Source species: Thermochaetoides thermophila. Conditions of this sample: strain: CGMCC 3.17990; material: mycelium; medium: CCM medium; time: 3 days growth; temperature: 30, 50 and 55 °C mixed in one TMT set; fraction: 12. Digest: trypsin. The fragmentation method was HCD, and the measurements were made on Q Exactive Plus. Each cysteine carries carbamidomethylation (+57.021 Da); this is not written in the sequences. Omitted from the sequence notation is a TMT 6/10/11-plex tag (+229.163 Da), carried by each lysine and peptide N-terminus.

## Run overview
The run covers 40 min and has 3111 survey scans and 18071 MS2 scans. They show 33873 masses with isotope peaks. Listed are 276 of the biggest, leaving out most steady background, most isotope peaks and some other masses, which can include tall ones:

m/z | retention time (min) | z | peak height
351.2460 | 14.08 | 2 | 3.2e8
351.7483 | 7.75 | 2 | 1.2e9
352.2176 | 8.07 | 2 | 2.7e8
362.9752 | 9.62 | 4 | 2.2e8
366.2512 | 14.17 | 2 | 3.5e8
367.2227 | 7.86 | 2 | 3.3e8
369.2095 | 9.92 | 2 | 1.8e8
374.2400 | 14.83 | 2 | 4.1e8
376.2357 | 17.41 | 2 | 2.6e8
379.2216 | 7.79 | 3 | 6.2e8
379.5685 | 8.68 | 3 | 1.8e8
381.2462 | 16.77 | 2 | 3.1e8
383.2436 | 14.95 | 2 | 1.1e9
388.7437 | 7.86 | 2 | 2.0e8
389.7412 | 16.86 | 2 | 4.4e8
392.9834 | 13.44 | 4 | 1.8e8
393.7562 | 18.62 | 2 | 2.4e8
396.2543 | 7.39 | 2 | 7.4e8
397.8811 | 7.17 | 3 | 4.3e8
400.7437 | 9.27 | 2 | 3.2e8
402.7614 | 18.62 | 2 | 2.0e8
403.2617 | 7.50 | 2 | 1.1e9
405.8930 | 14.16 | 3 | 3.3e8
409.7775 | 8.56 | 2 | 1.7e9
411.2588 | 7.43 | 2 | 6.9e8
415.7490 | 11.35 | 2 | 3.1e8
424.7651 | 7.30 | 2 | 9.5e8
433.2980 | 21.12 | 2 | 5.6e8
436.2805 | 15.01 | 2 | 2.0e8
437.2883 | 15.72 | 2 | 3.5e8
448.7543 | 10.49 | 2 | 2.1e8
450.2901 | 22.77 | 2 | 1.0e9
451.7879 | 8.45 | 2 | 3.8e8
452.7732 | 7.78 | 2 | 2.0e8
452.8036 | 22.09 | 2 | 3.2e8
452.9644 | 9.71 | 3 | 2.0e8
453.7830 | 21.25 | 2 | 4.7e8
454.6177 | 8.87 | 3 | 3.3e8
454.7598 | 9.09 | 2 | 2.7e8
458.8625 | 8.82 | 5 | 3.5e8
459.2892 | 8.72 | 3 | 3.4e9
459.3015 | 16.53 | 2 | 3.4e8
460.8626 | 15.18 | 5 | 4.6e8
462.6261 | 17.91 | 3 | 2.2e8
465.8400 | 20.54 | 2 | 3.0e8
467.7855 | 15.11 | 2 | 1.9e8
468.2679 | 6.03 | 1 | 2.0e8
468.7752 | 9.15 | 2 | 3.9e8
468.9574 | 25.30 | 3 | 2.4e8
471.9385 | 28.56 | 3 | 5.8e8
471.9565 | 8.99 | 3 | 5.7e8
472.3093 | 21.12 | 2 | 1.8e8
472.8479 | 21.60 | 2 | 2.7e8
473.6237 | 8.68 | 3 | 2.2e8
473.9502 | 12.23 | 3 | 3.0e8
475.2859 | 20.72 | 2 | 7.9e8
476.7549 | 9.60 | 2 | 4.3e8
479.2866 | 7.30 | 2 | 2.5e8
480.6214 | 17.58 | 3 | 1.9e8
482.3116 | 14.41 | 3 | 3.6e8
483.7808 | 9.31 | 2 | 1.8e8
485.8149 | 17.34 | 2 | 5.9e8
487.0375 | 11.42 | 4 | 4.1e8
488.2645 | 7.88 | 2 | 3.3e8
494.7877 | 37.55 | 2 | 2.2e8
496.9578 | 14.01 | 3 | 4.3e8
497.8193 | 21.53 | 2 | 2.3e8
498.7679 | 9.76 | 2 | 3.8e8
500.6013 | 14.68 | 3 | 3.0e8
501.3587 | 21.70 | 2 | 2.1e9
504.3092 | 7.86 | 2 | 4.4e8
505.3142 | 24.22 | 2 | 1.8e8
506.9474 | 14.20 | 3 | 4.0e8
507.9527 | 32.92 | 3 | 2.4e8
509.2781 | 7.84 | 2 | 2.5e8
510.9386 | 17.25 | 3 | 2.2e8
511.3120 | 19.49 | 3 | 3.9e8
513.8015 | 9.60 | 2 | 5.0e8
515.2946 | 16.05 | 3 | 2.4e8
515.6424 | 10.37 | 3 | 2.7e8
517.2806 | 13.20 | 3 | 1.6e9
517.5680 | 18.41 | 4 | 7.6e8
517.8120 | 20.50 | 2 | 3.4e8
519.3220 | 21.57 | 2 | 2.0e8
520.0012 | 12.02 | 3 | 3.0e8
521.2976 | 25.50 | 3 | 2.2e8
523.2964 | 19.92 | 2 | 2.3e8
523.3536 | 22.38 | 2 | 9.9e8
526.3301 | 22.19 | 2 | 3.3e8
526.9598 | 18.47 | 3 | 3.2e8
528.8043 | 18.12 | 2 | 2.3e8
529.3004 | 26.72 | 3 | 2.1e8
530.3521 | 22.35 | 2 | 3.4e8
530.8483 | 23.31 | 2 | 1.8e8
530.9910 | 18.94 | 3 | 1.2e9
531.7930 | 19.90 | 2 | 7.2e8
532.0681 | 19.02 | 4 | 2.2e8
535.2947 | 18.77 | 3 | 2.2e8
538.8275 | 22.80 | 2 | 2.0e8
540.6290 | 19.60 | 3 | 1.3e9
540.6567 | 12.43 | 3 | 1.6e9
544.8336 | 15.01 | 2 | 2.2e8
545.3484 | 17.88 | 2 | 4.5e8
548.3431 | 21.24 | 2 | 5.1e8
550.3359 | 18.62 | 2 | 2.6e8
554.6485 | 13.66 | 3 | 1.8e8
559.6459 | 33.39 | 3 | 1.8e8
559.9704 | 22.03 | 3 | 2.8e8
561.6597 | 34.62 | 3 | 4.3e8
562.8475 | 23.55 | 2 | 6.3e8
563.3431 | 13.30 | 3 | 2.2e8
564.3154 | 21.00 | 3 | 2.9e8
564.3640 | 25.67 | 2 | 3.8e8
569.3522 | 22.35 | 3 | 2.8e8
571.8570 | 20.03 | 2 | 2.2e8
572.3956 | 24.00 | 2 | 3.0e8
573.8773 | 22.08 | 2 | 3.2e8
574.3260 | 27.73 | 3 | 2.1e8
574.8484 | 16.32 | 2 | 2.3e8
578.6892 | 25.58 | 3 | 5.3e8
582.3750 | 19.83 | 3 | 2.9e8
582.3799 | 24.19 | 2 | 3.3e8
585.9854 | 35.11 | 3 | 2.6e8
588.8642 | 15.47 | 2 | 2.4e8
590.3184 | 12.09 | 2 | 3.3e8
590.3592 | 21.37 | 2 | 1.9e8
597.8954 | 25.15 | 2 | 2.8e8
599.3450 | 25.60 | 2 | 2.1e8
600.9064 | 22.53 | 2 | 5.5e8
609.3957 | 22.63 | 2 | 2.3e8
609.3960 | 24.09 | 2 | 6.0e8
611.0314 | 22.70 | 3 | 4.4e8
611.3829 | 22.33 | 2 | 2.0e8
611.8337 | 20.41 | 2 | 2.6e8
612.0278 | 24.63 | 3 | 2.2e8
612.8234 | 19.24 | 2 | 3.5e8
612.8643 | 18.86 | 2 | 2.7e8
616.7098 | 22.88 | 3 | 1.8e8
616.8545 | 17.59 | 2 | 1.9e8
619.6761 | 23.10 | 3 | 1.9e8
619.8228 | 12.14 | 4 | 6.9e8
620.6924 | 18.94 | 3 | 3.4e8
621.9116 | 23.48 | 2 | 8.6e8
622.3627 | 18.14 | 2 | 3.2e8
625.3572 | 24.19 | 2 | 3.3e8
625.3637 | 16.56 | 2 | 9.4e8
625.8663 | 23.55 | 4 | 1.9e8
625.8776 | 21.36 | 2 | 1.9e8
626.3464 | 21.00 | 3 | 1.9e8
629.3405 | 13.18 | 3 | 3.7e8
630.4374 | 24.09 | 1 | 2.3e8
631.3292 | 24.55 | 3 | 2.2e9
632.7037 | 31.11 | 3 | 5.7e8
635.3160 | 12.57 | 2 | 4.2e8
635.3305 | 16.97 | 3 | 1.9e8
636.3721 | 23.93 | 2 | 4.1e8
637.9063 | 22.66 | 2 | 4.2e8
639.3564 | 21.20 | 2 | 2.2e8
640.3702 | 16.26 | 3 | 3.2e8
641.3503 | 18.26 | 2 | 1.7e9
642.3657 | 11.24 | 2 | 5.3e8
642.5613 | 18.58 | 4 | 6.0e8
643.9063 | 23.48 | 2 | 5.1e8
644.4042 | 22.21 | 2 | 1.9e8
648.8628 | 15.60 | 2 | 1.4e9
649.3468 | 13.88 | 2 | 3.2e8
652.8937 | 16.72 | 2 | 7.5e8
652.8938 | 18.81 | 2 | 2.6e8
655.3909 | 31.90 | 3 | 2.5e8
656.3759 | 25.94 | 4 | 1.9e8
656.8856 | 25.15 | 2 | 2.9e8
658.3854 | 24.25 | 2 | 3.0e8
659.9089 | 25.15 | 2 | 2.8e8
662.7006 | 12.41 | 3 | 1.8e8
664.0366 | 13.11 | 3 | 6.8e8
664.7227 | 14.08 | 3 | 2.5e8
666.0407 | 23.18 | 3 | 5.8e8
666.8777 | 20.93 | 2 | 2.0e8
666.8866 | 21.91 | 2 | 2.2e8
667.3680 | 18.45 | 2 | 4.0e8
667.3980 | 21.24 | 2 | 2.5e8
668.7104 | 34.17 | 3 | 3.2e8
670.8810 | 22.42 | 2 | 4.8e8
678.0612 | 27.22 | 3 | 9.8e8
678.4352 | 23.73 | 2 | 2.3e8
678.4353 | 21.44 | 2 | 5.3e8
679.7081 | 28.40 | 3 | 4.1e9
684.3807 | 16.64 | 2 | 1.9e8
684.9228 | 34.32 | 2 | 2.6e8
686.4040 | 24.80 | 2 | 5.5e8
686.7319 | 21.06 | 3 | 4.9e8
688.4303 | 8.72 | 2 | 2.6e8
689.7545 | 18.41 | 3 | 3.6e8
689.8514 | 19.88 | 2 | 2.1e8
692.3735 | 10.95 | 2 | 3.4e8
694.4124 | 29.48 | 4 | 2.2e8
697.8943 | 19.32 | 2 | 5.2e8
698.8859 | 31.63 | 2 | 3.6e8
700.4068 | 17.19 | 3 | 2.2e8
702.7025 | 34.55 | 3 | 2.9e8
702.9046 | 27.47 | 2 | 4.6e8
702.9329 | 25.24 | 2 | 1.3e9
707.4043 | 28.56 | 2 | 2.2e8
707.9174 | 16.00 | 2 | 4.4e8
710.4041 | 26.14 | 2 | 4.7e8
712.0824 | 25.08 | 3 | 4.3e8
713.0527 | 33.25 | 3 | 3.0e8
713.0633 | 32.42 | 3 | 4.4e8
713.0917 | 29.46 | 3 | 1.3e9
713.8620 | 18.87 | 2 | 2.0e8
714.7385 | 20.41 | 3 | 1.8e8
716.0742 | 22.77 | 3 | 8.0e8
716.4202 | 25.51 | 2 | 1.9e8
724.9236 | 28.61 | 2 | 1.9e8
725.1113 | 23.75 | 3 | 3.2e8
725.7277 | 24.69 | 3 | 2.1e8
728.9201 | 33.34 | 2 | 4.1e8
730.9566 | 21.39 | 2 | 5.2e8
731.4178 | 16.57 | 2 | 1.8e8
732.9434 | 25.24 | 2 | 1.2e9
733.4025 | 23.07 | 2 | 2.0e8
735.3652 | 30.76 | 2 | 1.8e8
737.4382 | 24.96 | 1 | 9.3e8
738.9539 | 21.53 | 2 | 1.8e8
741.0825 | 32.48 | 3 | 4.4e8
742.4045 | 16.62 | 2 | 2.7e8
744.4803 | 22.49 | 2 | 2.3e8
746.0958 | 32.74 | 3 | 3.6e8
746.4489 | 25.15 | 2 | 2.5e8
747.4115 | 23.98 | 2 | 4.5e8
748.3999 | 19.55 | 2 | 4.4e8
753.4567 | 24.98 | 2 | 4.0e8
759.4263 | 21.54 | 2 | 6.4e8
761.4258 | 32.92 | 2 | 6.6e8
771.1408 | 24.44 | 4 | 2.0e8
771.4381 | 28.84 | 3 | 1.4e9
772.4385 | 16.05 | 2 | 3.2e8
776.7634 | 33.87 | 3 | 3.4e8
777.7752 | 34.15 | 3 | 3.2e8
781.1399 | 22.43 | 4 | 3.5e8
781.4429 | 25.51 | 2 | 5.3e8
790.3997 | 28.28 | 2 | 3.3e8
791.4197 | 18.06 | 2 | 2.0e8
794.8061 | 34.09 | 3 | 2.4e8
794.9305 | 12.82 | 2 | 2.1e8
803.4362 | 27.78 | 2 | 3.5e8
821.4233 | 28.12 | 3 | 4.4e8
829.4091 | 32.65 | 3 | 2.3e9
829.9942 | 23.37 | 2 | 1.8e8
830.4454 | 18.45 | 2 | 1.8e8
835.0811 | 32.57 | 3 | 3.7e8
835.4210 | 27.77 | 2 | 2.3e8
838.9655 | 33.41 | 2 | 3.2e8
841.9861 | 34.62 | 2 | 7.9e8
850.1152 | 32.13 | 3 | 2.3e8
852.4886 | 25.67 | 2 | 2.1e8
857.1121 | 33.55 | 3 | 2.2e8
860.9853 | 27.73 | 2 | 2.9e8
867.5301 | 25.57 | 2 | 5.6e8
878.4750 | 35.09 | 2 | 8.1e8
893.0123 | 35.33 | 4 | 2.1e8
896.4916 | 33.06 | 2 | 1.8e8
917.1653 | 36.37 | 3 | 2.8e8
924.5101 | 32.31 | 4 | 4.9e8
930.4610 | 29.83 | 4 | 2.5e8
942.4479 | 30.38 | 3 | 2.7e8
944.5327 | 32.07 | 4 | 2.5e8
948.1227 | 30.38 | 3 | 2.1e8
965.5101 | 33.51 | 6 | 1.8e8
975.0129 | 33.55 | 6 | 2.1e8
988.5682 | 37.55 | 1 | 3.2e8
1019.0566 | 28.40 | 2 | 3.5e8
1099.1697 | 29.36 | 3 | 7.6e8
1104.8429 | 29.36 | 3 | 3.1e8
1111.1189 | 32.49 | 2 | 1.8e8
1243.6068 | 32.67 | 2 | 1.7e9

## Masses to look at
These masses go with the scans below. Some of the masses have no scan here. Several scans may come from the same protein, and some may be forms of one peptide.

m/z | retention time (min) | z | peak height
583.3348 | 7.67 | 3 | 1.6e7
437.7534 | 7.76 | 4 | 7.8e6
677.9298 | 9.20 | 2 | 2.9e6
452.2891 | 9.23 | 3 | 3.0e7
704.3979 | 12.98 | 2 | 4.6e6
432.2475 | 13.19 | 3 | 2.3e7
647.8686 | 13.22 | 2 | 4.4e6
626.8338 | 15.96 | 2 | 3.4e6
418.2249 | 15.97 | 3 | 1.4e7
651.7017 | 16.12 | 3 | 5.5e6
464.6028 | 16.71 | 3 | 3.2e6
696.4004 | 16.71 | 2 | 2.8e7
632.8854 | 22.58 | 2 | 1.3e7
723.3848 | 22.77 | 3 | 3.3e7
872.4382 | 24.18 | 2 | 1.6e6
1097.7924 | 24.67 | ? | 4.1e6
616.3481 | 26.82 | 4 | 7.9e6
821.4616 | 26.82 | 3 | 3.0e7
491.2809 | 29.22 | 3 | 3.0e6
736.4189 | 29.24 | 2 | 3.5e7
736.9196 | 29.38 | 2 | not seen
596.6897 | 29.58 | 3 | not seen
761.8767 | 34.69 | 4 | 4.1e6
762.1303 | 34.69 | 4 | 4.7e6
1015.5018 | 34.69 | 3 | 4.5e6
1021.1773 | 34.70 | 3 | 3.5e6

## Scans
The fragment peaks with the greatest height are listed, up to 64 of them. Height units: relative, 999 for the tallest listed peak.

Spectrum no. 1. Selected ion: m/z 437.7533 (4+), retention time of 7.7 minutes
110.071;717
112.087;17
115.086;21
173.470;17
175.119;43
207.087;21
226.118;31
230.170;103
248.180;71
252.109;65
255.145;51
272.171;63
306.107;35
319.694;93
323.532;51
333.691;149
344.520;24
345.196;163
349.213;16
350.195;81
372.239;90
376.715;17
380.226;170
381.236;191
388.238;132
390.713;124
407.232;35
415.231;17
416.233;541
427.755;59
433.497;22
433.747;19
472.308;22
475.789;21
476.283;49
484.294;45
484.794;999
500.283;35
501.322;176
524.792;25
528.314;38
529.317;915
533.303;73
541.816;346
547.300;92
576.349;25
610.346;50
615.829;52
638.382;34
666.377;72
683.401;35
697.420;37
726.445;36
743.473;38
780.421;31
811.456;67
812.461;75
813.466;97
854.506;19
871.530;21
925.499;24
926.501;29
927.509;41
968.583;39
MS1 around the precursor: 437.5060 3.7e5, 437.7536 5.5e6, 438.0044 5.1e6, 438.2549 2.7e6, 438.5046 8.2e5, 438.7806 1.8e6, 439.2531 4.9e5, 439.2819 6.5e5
Sequence: DALHNPQNKPR (confident, 99%)
Marked peaks:
imm. H 110.07
imm. R-NH3 112.09
y1 175.12
int PQ 226.12
cleaved tag 230.17
int HN 252.11
y2-NH3 255.15
y2 272.17
y6³⁺ 323.53
b4²⁺ 333.69
b1 345.20
y4²⁺ 372.24
a2 388.24
b5²⁺ 390.71
y8³⁺ 407.23
b2 416.23
y5-NH3²⁺ 427.76
prec-NH3⁴⁺ 433.50
prec-NH3⁴⁺+i 433.75
int NK 472.31
y6-NH3²⁺ 476.28
y6²⁺ 484.79
a3 501.32
b3 529.32
y7-NH3²⁺ 533.30
y7²⁺ 541.82
y8²⁺ 610.35
a4 638.38
b4 666.38
int PQNK 697.42
y4-NH3 726.45
y4 743.47
b5 780.42
y5-NH3 854.51
y5 871.53
y6 968.58

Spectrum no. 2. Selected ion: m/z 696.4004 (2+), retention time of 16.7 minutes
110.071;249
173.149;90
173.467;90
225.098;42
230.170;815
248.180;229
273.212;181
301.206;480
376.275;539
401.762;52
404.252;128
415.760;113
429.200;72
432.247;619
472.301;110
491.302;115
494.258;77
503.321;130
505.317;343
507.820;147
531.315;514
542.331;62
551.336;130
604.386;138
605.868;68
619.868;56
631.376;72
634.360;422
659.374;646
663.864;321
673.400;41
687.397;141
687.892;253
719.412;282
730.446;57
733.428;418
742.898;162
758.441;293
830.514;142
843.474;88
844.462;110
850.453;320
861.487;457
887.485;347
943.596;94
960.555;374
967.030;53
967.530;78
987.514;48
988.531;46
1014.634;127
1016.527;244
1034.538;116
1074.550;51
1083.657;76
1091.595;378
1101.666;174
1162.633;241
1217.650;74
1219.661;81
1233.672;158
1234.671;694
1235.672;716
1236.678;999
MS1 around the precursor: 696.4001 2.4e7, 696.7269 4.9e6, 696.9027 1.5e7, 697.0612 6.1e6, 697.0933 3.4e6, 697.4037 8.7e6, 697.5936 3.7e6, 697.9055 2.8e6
Sequence: AMVQVEEK (confident, 99%)
Marked peaks:
cleaved tag 230.17
a1 273.21
b1 301.21
y1 376.28
a2 404.25
b2 432.25
a3 503.32
y2 505.32
b3 531.32
a4 631.38
y3 634.36
b4 659.37
prec-H2O²⁺ 687.40
prec-NH3²⁺ 687.89
a5 730.45
y4 733.43
b5 758.44
y5-H2O 843.47
y5-NH3 844.46
y5 861.49
b6 887.49
y6 960.56
a7 988.53
b7 1016.53
y7 1091.60

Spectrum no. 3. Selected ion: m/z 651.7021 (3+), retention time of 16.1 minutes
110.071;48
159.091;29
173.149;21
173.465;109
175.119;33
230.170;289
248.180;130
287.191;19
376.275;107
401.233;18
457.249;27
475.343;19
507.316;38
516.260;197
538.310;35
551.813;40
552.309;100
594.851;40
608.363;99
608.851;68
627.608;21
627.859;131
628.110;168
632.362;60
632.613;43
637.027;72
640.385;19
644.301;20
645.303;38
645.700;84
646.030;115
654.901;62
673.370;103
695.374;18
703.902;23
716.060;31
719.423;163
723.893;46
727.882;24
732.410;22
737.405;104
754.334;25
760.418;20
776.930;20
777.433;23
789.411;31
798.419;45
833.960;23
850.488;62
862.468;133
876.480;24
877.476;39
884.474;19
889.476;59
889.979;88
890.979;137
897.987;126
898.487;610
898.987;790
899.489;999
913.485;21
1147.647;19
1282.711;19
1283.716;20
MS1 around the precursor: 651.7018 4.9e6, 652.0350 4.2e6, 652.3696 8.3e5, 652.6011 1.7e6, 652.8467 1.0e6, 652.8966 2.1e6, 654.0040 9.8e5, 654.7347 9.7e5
Sequence: GNDETKIETMK (confident, 99%)
Marked peaks:
cleaved tag 230.17
b1 287.19
y1 376.28
b2 401.23
y2 507.32
b3 516.26
b6²⁺ 552.31
y3 608.36
b7²⁺ 608.85
b4 645.30
prec-H2O³⁺ 645.70
prec-NH3³⁺ 646.03
y7²⁺ 654.90
b8²⁺ 673.37
y8²⁺ 719.42
b9²⁺ 723.89
y4 737.41
y9²⁺ 776.93
y9²⁺+i 777.43
b10²⁺ 789.41
y10²⁺ 833.96
y5 850.49

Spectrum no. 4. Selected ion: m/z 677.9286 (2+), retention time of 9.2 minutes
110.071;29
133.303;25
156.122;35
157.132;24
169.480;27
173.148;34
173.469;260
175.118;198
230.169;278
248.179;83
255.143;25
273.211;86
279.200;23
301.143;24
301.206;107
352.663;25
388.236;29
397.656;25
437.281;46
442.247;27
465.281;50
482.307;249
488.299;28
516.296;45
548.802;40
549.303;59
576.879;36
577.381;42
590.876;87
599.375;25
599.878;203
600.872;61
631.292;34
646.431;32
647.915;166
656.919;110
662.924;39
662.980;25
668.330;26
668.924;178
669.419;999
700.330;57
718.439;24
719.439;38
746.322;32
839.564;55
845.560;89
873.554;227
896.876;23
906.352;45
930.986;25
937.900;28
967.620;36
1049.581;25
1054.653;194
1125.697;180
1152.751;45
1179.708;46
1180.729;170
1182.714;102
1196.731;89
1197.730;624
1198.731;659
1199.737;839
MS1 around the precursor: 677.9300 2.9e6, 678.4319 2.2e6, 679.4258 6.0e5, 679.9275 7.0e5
Sequence: ASQKPPLR (confident, 98%)
Marked peaks:
y1 175.12
cleaved tag 230.17
a1 273.21
b1 301.21
b2 388.24
b4²⁺ 437.28
y4-NH3 465.28
y4 482.31
a3 488.30
b3 516.30
b7²⁺ 590.88
prec-H2O²⁺ 668.92
prec-NH3²⁺ 669.42
y5 839.56
a4 845.56
b4 873.55
y6 967.62
y7 1054.65

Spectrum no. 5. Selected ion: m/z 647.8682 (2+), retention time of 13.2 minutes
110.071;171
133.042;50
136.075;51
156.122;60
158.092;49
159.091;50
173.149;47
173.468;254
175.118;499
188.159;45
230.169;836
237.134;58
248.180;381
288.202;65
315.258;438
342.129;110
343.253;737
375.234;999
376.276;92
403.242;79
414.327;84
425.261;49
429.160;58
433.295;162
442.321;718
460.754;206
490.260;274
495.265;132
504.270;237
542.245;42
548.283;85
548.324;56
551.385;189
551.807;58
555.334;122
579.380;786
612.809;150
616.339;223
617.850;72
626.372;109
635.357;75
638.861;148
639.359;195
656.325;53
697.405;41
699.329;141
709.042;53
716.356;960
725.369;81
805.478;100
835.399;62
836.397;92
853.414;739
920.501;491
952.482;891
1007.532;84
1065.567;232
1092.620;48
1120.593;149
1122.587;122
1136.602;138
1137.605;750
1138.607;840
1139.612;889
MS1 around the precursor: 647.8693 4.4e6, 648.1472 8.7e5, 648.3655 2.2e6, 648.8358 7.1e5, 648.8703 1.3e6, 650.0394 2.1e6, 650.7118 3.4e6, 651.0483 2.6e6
Sequence: IVHPEDSLR (confident, 99%)
Marked peaks:
imm. H 110.07
y1-NH3 158.09
y1 175.12
cleaved tag 230.17
int VH 237.13
y2 288.20
a1 315.26
int PED 342.13
b1 343.25
y3 375.23
b5²⁺ 403.24
a2 414.33
int PEDS 429.16
b2 442.32
b6²⁺ 460.75
y4 490.26
b7-H2O²⁺ 495.27
b7²⁺ 504.27
int PEDSL 542.25
a3 551.39
b8-H2O²⁺ 551.81
b3 579.38
prec-H2O²⁺ 638.86
prec-NH3²⁺ 639.36
y6-NH3 699.33
y6 716.36
b5 805.48
y7-H2O 835.40
y7 853.41
b6 920.50
y8 952.48
b7 1007.53

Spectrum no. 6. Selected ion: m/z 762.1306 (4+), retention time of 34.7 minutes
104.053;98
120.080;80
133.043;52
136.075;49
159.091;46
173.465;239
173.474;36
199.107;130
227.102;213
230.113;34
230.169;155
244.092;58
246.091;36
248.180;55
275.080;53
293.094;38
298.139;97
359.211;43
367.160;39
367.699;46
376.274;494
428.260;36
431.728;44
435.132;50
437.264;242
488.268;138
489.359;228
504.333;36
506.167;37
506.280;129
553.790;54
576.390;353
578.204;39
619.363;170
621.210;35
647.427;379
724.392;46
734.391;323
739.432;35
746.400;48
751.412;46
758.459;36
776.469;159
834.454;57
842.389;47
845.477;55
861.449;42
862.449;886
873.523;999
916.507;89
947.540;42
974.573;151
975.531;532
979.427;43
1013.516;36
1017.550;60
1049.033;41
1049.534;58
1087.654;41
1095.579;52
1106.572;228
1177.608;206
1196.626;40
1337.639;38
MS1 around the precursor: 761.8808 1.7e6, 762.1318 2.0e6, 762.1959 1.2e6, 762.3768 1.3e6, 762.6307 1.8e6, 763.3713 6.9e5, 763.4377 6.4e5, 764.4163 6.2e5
Sequence: EFLDQLMACTNMNCLTPEASLK isolated at M+1 (confident, 99%)
Marked peaks:
imm. M 104.05
imm. F 120.08
imm. C(cam) 133.04
int TP 199.11
int PE 227.10
cleaved tag 230.17
int DQ 244.09
int NM 246.09
int NC 275.08
int PEA 298.14
b1 359.21
y1 376.27
y6-H2O²⁺ 428.26
y6²⁺ 437.26
b2-H2O 488.27
y2 489.36
b2 506.28
y3 576.39
b3 619.36
y4 647.43
b4 734.39
y5-H2O 758.46
y5 776.47
a5 834.45
b5 862.45
y6 873.52
a6 947.54
y7 974.57
b6 975.53
y8 1087.65
b7 1106.57
b8 1177.61
b9 1337.64

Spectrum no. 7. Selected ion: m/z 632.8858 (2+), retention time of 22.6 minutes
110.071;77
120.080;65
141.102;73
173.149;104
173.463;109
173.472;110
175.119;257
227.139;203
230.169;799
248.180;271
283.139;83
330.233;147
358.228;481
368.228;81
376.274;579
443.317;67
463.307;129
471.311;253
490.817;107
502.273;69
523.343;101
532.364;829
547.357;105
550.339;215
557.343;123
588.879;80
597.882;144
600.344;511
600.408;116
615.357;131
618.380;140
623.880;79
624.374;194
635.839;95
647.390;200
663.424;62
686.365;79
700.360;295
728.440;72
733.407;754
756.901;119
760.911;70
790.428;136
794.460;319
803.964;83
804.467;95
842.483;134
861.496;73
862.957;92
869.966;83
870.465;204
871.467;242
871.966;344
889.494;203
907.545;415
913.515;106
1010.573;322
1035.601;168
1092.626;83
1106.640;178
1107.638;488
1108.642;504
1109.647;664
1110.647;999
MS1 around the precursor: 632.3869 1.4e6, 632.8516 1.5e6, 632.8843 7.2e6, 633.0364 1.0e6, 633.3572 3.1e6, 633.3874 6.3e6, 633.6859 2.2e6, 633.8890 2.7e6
Sequence: QLFDGVK (confident, 99%)
Marked peaks:
imm. F 120.08
cleaved tag 230.17
a1 330.23
b1 358.23
y1 376.27
a2 443.32
b2 471.31
y3 532.36
b3 618.38
prec-H2O²⁺ 623.88
prec-NH3²⁺ 624.37
y4 647.39
b4 733.41
b5 790.43
y5 794.46
a6 861.50
b6 889.49
y6 907.55

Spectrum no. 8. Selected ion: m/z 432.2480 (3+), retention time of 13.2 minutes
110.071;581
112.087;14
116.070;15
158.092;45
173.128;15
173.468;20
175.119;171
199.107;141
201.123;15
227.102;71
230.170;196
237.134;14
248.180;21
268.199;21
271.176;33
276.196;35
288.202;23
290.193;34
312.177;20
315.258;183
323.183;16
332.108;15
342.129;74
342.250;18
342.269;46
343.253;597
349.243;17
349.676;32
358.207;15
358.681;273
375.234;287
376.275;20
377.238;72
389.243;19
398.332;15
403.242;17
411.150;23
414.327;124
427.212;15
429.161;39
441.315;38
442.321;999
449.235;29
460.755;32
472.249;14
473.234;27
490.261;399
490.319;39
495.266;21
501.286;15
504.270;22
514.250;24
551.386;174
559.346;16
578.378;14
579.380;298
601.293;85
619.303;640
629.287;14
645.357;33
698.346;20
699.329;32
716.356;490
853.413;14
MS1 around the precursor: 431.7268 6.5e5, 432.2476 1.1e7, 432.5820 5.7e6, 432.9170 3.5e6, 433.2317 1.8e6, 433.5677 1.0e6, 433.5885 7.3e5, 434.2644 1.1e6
Same neutral mass as scan 5, in a different charge state and at about the same time. Shared peaks include scan 5's b6²⁺, b7²⁺, y1, y2, y3, y4, y6 and y7.
Sequence: IVHPEDSLR (confident, 99%)
Marked peaks:
imm. H 110.07
imm. R-NH3 112.09
y1-NH3 158.09
int SL-CO 173.13
y1 175.12
int PE-CO 199.11
int SL 201.12
int PE 227.10
cleaved tag 230.17
int VH 237.13
y2-NH3 271.18
y2 288.20
b3²⁺ 290.19
a1 315.26
int EDS 332.11
int PED 342.13
b1 343.25
y6-H2O²⁺ 349.68
y3-NH3 358.21
y6²⁺ 358.68
y3 375.23
b5²⁺ 403.24
a2 414.33
y7²⁺ 427.21
int PEDS 429.16
b2 442.32
b6²⁺ 460.76
y4-H2O 472.25
y4-NH3 473.23
y4 490.26
b7-H2O²⁺ 495.27
b7²⁺ 504.27
a3 551.39
b3 579.38
y5-H2O 601.29
y5 619.30
y6-H2O 698.35
y6-NH3 699.33
y6 716.36
y7 853.41

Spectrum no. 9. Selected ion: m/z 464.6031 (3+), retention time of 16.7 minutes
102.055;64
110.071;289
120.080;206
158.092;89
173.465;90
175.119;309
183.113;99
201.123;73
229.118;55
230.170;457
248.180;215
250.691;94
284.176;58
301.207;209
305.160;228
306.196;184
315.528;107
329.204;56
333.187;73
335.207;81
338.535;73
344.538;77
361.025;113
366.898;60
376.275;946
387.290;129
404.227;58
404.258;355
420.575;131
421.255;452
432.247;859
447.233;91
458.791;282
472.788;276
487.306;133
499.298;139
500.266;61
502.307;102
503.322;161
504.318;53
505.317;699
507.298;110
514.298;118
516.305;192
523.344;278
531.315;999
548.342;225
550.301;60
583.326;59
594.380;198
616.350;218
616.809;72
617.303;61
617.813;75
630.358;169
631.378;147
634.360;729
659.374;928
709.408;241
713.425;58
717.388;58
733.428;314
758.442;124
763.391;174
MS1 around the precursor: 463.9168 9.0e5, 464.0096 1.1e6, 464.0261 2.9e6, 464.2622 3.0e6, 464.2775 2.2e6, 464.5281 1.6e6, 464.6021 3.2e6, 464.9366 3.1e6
The same neutral mass as scan 2, at another charge and at about the same time. Recurring here: that scan's b2, b3, b4, b5, y1, y2, y3 and y4.
Sequence: AMVQVEEK (confident, 99%)
Marked peaks:
imm. E 102.06
int VE-CO 201.12
int VE 229.12
cleaved tag 230.17
b1 301.21
y1 376.28
b2 432.25
y2-H2O 487.31
a3 503.32
y2 505.32
b3 531.32
y3-H2O 616.35
a4 631.38
y3 634.36
b4 659.37
y4 733.43
b5 758.44

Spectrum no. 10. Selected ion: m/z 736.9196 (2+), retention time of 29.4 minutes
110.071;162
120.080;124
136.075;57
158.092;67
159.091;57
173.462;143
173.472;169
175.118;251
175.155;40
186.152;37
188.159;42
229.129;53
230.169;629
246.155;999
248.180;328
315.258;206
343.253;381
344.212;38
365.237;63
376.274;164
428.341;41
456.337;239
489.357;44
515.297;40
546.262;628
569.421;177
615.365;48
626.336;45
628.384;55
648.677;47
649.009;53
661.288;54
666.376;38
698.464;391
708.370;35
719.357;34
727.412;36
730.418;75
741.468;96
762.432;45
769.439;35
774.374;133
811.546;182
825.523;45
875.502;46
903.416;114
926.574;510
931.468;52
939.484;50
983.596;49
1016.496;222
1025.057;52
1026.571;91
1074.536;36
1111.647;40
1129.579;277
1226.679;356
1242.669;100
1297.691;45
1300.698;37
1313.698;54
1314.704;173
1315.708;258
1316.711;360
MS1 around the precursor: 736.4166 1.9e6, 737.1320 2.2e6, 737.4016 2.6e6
Sequence: LLLELDGQDAR isolated at M+1 (confident, 99%)
Marked peaks:
y1-NH3 158.09
y1 175.12
y2-NH3 229.13
cleaved tag 230.17
y2 246.16
a1 315.26
b1 343.25
a2 428.34
b2 456.34
y5 546.26
b3 569.42
y6 661.29
b4 698.46
prec-H2O²⁺ 727.41
y7 774.37
b5 811.55
y8 903.42
b6 926.57
b7 983.60
y9 1016.50
b8 1111.65
y10 1129.58
b9 1226.68

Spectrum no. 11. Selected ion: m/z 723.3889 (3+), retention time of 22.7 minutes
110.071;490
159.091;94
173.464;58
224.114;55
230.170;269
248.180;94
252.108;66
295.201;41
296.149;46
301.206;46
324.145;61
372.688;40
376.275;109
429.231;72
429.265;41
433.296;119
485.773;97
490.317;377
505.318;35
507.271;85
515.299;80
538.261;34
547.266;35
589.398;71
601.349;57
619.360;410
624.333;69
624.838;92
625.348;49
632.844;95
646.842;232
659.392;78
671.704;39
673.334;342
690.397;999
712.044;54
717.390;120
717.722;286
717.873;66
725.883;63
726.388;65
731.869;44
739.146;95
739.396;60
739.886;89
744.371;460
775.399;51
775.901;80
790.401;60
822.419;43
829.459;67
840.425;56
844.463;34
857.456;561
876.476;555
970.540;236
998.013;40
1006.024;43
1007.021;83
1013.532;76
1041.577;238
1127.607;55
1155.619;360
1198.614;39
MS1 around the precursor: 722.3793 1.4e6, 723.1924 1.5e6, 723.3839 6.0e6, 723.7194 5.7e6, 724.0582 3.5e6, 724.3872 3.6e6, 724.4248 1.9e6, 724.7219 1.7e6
Sequence: AGAEDAILANHWAEGGK (confident, 99%)
Marked peaks:
imm. H 110.07
imm. W 159.09
int NH-CO 224.11
cleaved tag 230.17
int NH 252.11
int HW-CO 296.15
b1 301.21
int HW 324.15
y1 376.28
b3 429.27
y2 433.30
y3 490.32
y7²⁺ 507.27
y4-H2O 601.35
y4 619.36
b11²⁺ 646.84
b5 673.33
y5 690.40
prec-H2O³⁺ 717.39
prec-H2O³⁺+i 717.72
b12²⁺ 739.89
b6 744.37
b13²⁺ 775.40
b13²⁺+i 775.90
a7 829.46
b7 857.46
y6 876.48
b8 970.54
y7 1013.53
b9 1041.58
b10 1155.62
y9 1198.61

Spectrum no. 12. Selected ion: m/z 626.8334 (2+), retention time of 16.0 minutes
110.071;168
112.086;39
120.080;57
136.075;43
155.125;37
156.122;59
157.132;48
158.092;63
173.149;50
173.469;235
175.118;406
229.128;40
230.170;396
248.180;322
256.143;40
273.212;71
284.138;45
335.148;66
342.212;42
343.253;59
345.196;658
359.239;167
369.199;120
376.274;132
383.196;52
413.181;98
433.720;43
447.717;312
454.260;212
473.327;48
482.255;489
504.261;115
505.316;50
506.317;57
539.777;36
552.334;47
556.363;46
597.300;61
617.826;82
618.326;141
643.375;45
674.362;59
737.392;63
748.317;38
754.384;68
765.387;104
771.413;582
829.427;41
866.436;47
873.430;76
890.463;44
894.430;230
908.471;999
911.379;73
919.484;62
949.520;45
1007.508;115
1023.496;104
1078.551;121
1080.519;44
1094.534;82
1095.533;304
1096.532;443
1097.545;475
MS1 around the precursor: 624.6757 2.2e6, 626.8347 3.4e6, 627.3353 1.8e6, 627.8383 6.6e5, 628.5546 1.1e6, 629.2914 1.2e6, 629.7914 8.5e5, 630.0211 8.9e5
Sequence: DHPWELAR (confident, 99%)
Marked peaks:
imm. H 110.07
imm. R-NH3 112.09
y1-NH3 158.09
y1 175.12
y2-NH3 229.13
cleaved tag 230.17
int PW-CO 256.14
int PW 284.14
y3-NH3 342.21
b1 345.20
y3 359.24
b4²⁺ 383.20
int PWE 413.18
b5²⁺ 447.72
a2 454.26
b2 482.26
b6²⁺ 504.26
b7²⁺ 539.78
int PWELA 597.30
prec-H2O²⁺ 617.83
prec-NH3²⁺ 618.33
y5 674.36
a4 737.39
y6-NH3 754.38
b4 765.39
y6 771.41
a5 866.44
y7-H2O 890.46
b5 894.43
y7 908.47
b6 1007.51
b7 1078.55

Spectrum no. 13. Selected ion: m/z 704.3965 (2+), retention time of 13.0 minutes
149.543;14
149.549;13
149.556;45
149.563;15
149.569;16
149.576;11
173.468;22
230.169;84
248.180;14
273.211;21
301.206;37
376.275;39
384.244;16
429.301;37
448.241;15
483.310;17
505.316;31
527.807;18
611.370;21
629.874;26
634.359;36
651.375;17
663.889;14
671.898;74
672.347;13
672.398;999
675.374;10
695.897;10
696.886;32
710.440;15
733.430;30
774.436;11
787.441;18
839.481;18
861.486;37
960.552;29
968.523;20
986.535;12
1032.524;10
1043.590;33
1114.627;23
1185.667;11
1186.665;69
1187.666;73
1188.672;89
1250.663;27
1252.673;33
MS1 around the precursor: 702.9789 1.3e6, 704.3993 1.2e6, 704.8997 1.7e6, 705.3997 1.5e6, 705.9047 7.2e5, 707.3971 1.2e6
Relative to scan 9, this peptide measures about 15.99 Da heavier. The peaks in common include that scan's b1, y1, y2, y3 and y4. Shifted by that mass: that scan's b2 to 448.24, b4 to 675.37, b5 to 774.44.
Sequence: AM[Oxidation]VQVEEK (probable, 90%)
Marked peaks:
cleaved tag 230.17
a1 273.21
b1 301.21
y1 376.28
b2-CH4SO 384.24
b2 448.24
b3-CH4SO 483.31
y2 505.32
b4-CH4SO 611.37
y3 634.36
prec-CH4SO²⁺ 672.40
b4 675.37
b5-CH4SO 710.44
y4 733.43
b5 774.44
b6-CH4SO 839.48
y5 861.49
y6 960.55
b7-CH4SO 968.52
b7 1032.52
y7-CH4SO 1043.59

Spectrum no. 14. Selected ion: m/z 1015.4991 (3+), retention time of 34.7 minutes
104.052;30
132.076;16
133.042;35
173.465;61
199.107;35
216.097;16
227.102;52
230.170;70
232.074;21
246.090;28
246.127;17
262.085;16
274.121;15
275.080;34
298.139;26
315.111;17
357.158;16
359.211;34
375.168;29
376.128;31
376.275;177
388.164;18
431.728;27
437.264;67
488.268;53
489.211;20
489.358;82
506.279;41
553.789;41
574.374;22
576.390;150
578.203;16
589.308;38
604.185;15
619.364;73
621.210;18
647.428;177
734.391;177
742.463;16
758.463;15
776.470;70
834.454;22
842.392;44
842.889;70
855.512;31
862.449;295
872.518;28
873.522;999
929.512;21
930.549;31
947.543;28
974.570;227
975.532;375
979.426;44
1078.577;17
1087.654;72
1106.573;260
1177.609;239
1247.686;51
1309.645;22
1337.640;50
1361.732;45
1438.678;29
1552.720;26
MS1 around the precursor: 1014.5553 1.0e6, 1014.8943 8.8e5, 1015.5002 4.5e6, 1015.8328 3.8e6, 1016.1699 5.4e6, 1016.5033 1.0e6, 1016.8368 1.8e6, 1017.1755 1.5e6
Sequence: EFLDQLMACTNMNCLTPEASLK (confident, 99%)
Marked peaks:
imm. M 104.05
imm. C(cam) 133.04
int TP 199.11
int TN 216.10
int PE 227.10
cleaved tag 230.17
int AC 232.07
int NM 246.09
int CL-CO 246.13
int CT 262.09
int CL 274.12
int NC 275.08
int PEA 298.14
int CLT-H2O 357.16
b1 359.21
int CLT 375.17
int CTN 376.13
y1 376.28
int NCL 388.16
y6²⁺ 437.26
b2-H2O 488.27
int NCLT 489.21
y2 489.36
b2 506.28
y3 576.39
b3 619.36
y4 647.43
b4 734.39
y5-H2O 758.46
y5 776.47
a5 834.45
y6-H2O 855.51
b5 862.45
y6 873.52
a6 947.54
y7 974.57
b6 975.53
a7 1078.58
y8 1087.65
b7 1106.57
b8 1177.61
y9 1247.69
a9 1309.65
b9 1337.64
y10 1361.73
b10 1438.68
b11 1552.72

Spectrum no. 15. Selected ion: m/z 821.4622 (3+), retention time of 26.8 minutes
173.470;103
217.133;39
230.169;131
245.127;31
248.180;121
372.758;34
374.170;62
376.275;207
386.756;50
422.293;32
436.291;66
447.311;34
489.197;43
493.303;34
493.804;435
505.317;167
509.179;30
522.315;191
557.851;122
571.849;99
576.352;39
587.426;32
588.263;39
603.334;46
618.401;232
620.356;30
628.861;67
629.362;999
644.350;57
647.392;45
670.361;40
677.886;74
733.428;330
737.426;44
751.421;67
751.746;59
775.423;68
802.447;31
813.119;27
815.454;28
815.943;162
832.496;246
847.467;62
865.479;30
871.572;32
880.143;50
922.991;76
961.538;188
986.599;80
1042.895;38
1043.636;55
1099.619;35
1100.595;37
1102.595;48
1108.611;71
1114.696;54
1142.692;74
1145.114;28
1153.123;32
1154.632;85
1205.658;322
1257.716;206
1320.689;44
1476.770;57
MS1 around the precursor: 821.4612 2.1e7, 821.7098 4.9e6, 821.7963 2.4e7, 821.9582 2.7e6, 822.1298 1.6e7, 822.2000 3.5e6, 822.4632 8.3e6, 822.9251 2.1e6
Sequence: KNAVDGVDPFEVDLEK (confident, 99%)
Marked peaks:
int PF-CO 217.13
cleaved tag 230.17
int PF 245.13
int PFE 374.17
y1 376.28
b3²⁺ 386.76
b4²⁺ 436.29
int DPFE 489.20
b5²⁺ 493.80
y2 505.32
b6²⁺ 522.32
b7²⁺ 571.85
b1 587.43
int PFEVD 588.26
y8²⁺ 603.33
y3 618.40
b8-H2O²⁺ 620.36
b8²⁺ 629.36
b9²⁺ 677.89
y4 733.43
b10²⁺ 751.42
prec-H2O³⁺ 815.45
b11²⁺ 815.94
y5 832.50
b12²⁺ 865.48
b4 871.57
b13²⁺ 922.99
y6 961.54
b5 986.60
y7 1108.61
a7 1114.70
b7 1142.69
y8 1205.66
b8 1257.72
y9 1320.69
y11 1476.77

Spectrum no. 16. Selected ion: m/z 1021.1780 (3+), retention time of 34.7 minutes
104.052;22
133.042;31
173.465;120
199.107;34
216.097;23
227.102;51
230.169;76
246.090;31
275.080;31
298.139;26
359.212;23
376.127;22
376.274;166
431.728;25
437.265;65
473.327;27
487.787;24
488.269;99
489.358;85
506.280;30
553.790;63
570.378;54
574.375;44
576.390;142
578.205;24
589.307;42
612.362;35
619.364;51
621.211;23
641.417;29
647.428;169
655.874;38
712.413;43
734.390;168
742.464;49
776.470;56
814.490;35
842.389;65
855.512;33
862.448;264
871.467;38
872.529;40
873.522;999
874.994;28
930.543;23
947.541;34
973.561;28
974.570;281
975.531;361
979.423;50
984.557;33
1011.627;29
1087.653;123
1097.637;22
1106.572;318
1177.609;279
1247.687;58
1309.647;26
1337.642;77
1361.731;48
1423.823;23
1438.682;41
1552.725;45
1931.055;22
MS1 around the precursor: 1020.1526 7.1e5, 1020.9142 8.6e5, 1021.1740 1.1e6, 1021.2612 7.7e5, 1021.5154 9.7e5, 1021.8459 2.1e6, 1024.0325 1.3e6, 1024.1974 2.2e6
Sequence: EFLDQLMACTNM[Oxidation]NCLTPEASLK isolated at M+1 (probable, 90%)
Marked peaks:
imm. M 104.05
imm. C(cam) 133.04
int TP 199.11
int TN 216.10
int PE 227.10
cleaved tag 230.17
int NC 275.08
int PEA 298.14
b1 359.21
int CTN 376.13
y1 376.27
y6²⁺ 437.27
y7²⁺ 487.79
b2-H2O 488.27
y2 489.36
b2 506.28
y3 576.39
b3 619.36
y4 647.43
b4 734.39
y5 776.47
y6-H2O 855.51
b5 862.45
y6 873.52
a6 947.54
y7 974.57
b6 975.53
y8 1087.65
b7 1106.57
b8 1177.61
y9 1247.69
a9 1309.65
b9 1337.64
y10 1361.73
b10 1438.68
b11 1552.73

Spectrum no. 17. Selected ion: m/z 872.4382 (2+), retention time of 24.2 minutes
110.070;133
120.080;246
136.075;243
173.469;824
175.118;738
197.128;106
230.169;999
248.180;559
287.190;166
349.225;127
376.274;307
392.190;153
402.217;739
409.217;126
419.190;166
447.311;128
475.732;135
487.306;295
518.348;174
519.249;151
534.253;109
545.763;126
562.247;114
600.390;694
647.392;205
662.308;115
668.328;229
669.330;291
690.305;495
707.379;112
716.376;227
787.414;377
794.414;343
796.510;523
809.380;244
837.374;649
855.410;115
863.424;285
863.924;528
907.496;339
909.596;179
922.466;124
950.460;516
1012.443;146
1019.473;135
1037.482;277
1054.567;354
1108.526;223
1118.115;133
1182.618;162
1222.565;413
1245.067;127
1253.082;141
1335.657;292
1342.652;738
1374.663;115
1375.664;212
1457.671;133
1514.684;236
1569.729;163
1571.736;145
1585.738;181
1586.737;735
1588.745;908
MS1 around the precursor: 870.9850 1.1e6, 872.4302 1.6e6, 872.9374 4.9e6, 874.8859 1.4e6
Sequence: GDCQFLSANLYAR (confident, 99%)
Marked peaks:
imm. F 120.08
imm. Y 136.08
y1 175.12
cleaved tag 230.17
b1 287.19
y3-NH3 392.19
b2 402.22
y3 409.22
a3 534.25
b3 562.25
a4 662.31
b4 690.31
y6 707.38
y7 794.41
a5 809.38
b5 837.37
prec-H2O²⁺ 863.42
prec-NH3²⁺ 863.92
y8 907.50
a6 922.47
b6 950.46
b7-H2O 1019.47
b7 1037.48
y9 1054.57
b8 1108.53
y10 1182.62
b9 1222.57
b10 1335.66
y11 1342.65
y12 1457.67
b12 1569.73

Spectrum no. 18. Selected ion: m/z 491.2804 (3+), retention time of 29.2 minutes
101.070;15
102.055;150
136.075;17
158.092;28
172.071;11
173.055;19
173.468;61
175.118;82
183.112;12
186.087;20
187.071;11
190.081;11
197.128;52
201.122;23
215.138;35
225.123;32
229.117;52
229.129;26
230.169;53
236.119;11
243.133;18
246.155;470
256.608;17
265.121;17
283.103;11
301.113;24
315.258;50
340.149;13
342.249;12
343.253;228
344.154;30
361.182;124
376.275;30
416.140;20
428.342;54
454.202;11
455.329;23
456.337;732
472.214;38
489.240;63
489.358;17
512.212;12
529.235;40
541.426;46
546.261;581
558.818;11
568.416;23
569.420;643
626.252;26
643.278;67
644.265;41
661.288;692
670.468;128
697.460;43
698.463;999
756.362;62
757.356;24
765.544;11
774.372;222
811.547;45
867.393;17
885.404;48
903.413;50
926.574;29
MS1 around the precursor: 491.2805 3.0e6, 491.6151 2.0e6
Sequence: LLLELDGQDAR (confident, 99%)
Marked peaks:
imm. Q 101.07
imm. E 102.06
y1-NH3 158.09
int DG 173.06
y1 175.12
int GQ 186.09
int DA 187.07
int LD-CO 201.12
int LE-CO 215.14
int LE-H2O 225.12
int LD 229.12
y2-NH3 229.13
cleaved tag 230.17
y4-H2O²⁺ 236.12
int LE 243.13
y2 246.16
y5-NH3²⁺ 265.12
int DGQ 301.11
a1 315.26
b1 343.25
y3-NH3 344.15
y3 361.18
int DGQD 416.14
a2 428.34
b2 456.34
y4-NH3 472.21
y4 489.24
y5-NH3 529.24
a3 541.43
y5 546.26
b3 569.42
y6-H2O 643.28
y6-NH3 644.27
y6 661.29
a4 670.47
b4 698.46
y7-H2O 756.36
y7 774.37
b5 811.55
y8-H2O 885.40
y8 903.41
b6 926.57

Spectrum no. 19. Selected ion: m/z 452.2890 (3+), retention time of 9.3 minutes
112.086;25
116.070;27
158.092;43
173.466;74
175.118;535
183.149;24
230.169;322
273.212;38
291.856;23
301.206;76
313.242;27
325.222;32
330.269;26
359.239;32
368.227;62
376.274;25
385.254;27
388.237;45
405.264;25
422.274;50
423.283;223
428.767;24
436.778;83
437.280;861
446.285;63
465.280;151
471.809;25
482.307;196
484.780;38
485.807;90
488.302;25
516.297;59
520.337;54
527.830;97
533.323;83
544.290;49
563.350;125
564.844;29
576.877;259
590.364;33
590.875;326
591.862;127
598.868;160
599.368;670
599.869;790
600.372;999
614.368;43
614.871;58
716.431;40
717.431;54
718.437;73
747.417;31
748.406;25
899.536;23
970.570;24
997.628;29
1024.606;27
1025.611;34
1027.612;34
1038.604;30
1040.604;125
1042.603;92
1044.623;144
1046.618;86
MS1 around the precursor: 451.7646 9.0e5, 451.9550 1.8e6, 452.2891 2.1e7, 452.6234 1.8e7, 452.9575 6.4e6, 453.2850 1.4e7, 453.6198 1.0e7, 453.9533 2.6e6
The same neutral mass as scan 4, at another charge and at about the same time. Shared peaks include scan 4's b1, b2, b3, b4²⁺, b7²⁺, y1 and y4.
Sequence: ASQKPPLR (confident, 99%)
Marked peaks:
imm. R-NH3 112.09
y1-NH3 158.09
y1 175.12
cleaved tag 230.17
a1 273.21
b1 301.21
y3-NH3 368.23
y3 385.25
b2 388.24
b4-NH3²⁺ 428.77
b4²⁺ 437.28
prec-H2O³⁺ 446.29
y4-NH3 465.28
y4 482.31
b5²⁺ 485.81
a3 488.30
b3 516.30
y7²⁺ 527.83
b7²⁺ 590.88

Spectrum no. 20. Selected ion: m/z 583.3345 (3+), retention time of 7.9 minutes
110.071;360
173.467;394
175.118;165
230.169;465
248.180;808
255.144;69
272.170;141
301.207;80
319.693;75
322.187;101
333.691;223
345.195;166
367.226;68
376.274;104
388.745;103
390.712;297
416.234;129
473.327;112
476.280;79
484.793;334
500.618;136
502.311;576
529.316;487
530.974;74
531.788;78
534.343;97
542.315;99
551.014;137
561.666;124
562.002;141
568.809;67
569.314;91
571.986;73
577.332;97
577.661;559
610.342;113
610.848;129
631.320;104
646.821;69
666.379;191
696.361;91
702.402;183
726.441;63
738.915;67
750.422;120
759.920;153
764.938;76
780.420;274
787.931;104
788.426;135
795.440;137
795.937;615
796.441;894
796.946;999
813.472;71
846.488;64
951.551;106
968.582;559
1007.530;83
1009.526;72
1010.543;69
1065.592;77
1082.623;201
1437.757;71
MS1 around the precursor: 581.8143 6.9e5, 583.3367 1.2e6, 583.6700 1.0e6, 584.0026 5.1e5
The same neutral mass as scan 1, in a different charge state and at about the same time. Recurring here: scan 1's b4²⁺, b5, b5²⁺, y1, y2, y6, y6²⁺ and y8²⁺.
Sequence: DALHNPQNKPR (confident, 99%)
Marked peaks:
imm. H 110.07
y1 175.12
cleaved tag 230.17
y2-NH3 255.14
y2 272.17
int ALH 322.19
b4²⁺ 333.69
b1 345.20
b5²⁺ 390.71
b2 416.23
y6-NH3²⁺ 476.28
y6²⁺ 484.79
b3 529.32
prec-H2O³⁺ 577.33
prec-NH3³⁺ 577.66
y8²⁺ 610.34
y8²⁺+i 610.85
b4 666.38
y10²⁺ 702.40
y4-NH3 726.44
b9²⁺ 738.92
b5 780.42
y6-NH3 951.55
y6 968.58
y7-NH3 1065.59
y7 1082.62

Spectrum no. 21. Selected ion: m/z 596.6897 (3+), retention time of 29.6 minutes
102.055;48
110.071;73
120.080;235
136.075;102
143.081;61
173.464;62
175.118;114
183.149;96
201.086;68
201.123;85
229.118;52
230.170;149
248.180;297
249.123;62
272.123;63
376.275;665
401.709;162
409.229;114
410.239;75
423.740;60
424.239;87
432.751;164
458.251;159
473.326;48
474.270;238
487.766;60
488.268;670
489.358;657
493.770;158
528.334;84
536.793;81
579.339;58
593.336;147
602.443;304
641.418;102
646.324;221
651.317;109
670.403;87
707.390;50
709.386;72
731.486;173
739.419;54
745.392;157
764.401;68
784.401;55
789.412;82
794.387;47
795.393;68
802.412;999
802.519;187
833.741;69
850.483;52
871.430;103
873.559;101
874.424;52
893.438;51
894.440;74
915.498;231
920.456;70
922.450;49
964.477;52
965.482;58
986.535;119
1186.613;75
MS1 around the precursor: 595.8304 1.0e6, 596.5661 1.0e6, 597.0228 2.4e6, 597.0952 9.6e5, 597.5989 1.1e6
Sequence: ASEEVGIAAELIK (confident, 99%)
Marked peaks:
imm. E 102.06
int AA 143.08
int AE 201.09
int EV-CO 201.12
int EV 229.12
cleaved tag 230.17
int AAE 272.12
y1 376.28
y2 489.36
y3 602.44
b4 646.32
y4 731.49
b5 745.39
b6-H2O 784.40
b6 802.41
y5 802.52
y6 873.56
b7 915.50
b8 986.54
b10 1186.61

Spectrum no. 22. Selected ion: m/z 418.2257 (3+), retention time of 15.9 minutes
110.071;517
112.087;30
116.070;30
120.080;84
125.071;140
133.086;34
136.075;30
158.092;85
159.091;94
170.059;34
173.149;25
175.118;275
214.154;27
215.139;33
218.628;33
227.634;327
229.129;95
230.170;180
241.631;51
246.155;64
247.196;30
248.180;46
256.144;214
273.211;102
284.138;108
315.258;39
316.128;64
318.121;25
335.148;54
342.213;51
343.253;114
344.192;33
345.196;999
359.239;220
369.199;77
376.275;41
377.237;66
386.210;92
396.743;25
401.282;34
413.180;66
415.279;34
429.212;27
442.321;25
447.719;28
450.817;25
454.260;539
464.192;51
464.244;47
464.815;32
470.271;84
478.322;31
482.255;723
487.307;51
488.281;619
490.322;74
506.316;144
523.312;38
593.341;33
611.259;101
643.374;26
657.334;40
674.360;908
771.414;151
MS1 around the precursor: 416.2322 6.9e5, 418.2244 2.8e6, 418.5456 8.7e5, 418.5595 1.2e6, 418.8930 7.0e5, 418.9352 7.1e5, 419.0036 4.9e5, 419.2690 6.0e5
Same neutral mass as scan 12, at another charge and at about the same time. Shared peaks include scan 12's b1, b2, b5²⁺, y1, y3, y5 and y6.
Sequence: DHPWELAR (confident, 99%)
Marked peaks:
imm. H 110.07
imm. R-NH3 112.09
y1-NH3 158.09
imm. W 159.09
y1 175.12
y2-NH3 229.13
cleaved tag 230.17
b2²⁺ 241.63
y2 246.16
int PW-CO 256.14
int PW 284.14
int WE 316.13
y3-NH3 342.21
b1 345.20
y3 359.24
y6²⁺ 386.21
int PWE 413.18
int WEL 429.21
b5²⁺ 447.72
a2 454.26
b2-H2O 464.24
y4-H2O 470.27
b2 482.26
y4 488.28
y5-NH3 657.33
y5 674.36
y6 771.41

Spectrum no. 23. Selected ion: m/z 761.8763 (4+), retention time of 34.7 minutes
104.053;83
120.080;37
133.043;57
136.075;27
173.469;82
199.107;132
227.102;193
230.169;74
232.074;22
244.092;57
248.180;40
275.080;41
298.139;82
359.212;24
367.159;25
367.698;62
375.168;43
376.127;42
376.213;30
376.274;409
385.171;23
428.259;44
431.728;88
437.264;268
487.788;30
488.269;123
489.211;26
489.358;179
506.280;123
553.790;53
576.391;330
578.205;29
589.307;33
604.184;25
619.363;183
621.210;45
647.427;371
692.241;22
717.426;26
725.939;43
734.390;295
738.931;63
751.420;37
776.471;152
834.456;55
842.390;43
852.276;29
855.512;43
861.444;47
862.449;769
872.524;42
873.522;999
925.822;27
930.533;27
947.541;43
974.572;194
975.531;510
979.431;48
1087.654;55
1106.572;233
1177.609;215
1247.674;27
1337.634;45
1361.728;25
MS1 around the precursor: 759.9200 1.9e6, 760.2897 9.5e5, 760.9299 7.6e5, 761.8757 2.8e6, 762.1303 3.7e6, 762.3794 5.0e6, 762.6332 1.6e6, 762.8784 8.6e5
Same neutral mass as scan 14, in a different charge state and at about the same time. Shared peaks include scan 14's y4, y5, y6, y6²⁺, y7, y8, y9 and y10.
Sequence: EFLDQLMACTNMNCLTPEASLK (confident, 99%)
Marked peaks:
imm. M 104.05
imm. F 120.08
imm. C(cam) 133.04
int TP 199.11
int PE 227.10
cleaved tag 230.17
int AC 232.07
int DQ 244.09
int NC 275.08
int PEA 298.14
b1 359.21
int CLT 375.17
int CTN 376.13
y1 376.27
int PEAS 385.17
y6-H2O²⁺ 428.26
y6²⁺ 437.26
y7²⁺ 487.79
b2-H2O 488.27
int NCLT 489.21
y2 489.36
b2 506.28
y3 576.39
b3 619.36
y4 647.43
b4 734.39
y5 776.47
a5 834.46
y6-H2O 855.51
b5 862.45
y6 873.52
a6 947.54
y7 974.57
b6 975.53
y8 1087.65
b7 1106.57
b8 1177.61
y9 1247.67
b9 1337.63
y10 1361.73

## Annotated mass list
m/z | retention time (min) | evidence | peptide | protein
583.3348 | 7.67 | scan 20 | DALHNPQNKPR | Coatomer subunit beta (G0S6G7)
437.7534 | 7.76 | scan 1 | DALHNPQNKPR | Coatomer subunit beta (G0S6G7)
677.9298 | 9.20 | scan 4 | ASQKPPLR | Coatomer subunit beta (G0S6G7)
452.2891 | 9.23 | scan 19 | ASQKPPLR | Coatomer subunit beta (G0S6G7)
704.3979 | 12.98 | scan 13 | AM[Oxidation]VQVEEK | Coatomer subunit beta (G0S6G7)
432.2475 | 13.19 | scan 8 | IVHPEDSLR | 37S ribosomal protein S25, mitochondrial (G0RZ20)
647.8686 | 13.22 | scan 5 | IVHPEDSLR | 37S ribosomal protein S25, mitochondrial (G0RZ20)
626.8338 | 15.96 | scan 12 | DHPWELAR | 37S ribosomal protein S25, mitochondrial (G0RZ20)
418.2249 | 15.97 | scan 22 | DHPWELAR | 37S ribosomal protein S25, mitochondrial (G0RZ20)
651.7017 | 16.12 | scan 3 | GNDETKIETMK | Coatomer subunit beta (G0S6G7)
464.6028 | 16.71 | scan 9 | AMVQVEEK | Coatomer subunit beta (G0S6G7)
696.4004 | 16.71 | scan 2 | AMVQVEEK | Coatomer subunit beta (G0S6G7)
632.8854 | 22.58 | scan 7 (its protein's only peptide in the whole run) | QLFDGVK | Uncharacterized protein (G0SBP7) (rests on one peptide)
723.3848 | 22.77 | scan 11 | AGAEDAILANHWAEGGK | C-1-tetrahydrofolate synthase, cytoplasmic (G0S9H4)
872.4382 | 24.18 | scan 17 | GDCQFLSANLYAR | Coatomer subunit beta (G0S6G7)
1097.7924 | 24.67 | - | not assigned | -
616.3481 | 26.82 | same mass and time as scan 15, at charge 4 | KNAVDGVDPFEVDLEK | Coatomer subunit beta (G0S6G7)
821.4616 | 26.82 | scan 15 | KNAVDGVDPFEVDLEK | Coatomer subunit beta (G0S6G7)
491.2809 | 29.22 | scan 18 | LLLELDGQDAR | 37S ribosomal protein S25, mitochondrial (G0RZ20)
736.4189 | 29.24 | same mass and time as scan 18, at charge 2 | LLLELDGQDAR | 37S ribosomal protein S25, mitochondrial (G0RZ20)
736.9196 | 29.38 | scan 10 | LLLELDGQDAR isolated at M+1 | 37S ribosomal protein S25, mitochondrial (G0RZ20)
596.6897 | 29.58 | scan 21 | ASEEVGIAAELIK | C-1-tetrahydrofolate synthase, cytoplasmic (G0S9H4)
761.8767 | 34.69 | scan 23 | EFLDQLMACTNMNCLTPEASLK | Coatomer subunit beta (G0S6G7)
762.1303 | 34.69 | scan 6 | EFLDQLMACTNMNCLTPEASLK isolated at M+1 | Coatomer subunit beta (G0S6G7)
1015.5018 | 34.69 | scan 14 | EFLDQLMACTNMNCLTPEASLK | Coatomer subunit beta (G0S6G7)
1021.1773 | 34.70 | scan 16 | EFLDQLMACTNM[Oxidation]NCLTPEASLK isolated at M+1 | Coatomer subunit beta (G0S6G7)

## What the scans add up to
- Scans 1, 2, 3, 4, 6, 9, 13, 14, 15, 16, 17, 19, 20 and 23: 7 peptides of Coatomer subunit beta (CTHT_0034860, G0S6G7, Chaetomium thermophilum). These scans cover residues 32-42, 233-243, 549-556, 656-663, 692-707 and 873-907 of its 959 residues.
- Scans 5, 8, 10, 12, 18 and 22: 3 peptides of 37S ribosomal protein S25, mitochondrial (CTHT_0001410, G0RZ20, Chaetomium thermophilum). These scans cover residues 73-81, 87-94 and 97-107 of its 237 residues.
- Scans 11 and 21: 2 peptides of C-1-tetrahydrofolate synthase, cytoplasmic (CTHT_0045900, G0S9H4, Chaetomium thermophilum). These scans cover residues 192-204 and 915-931 of its 1074 residues.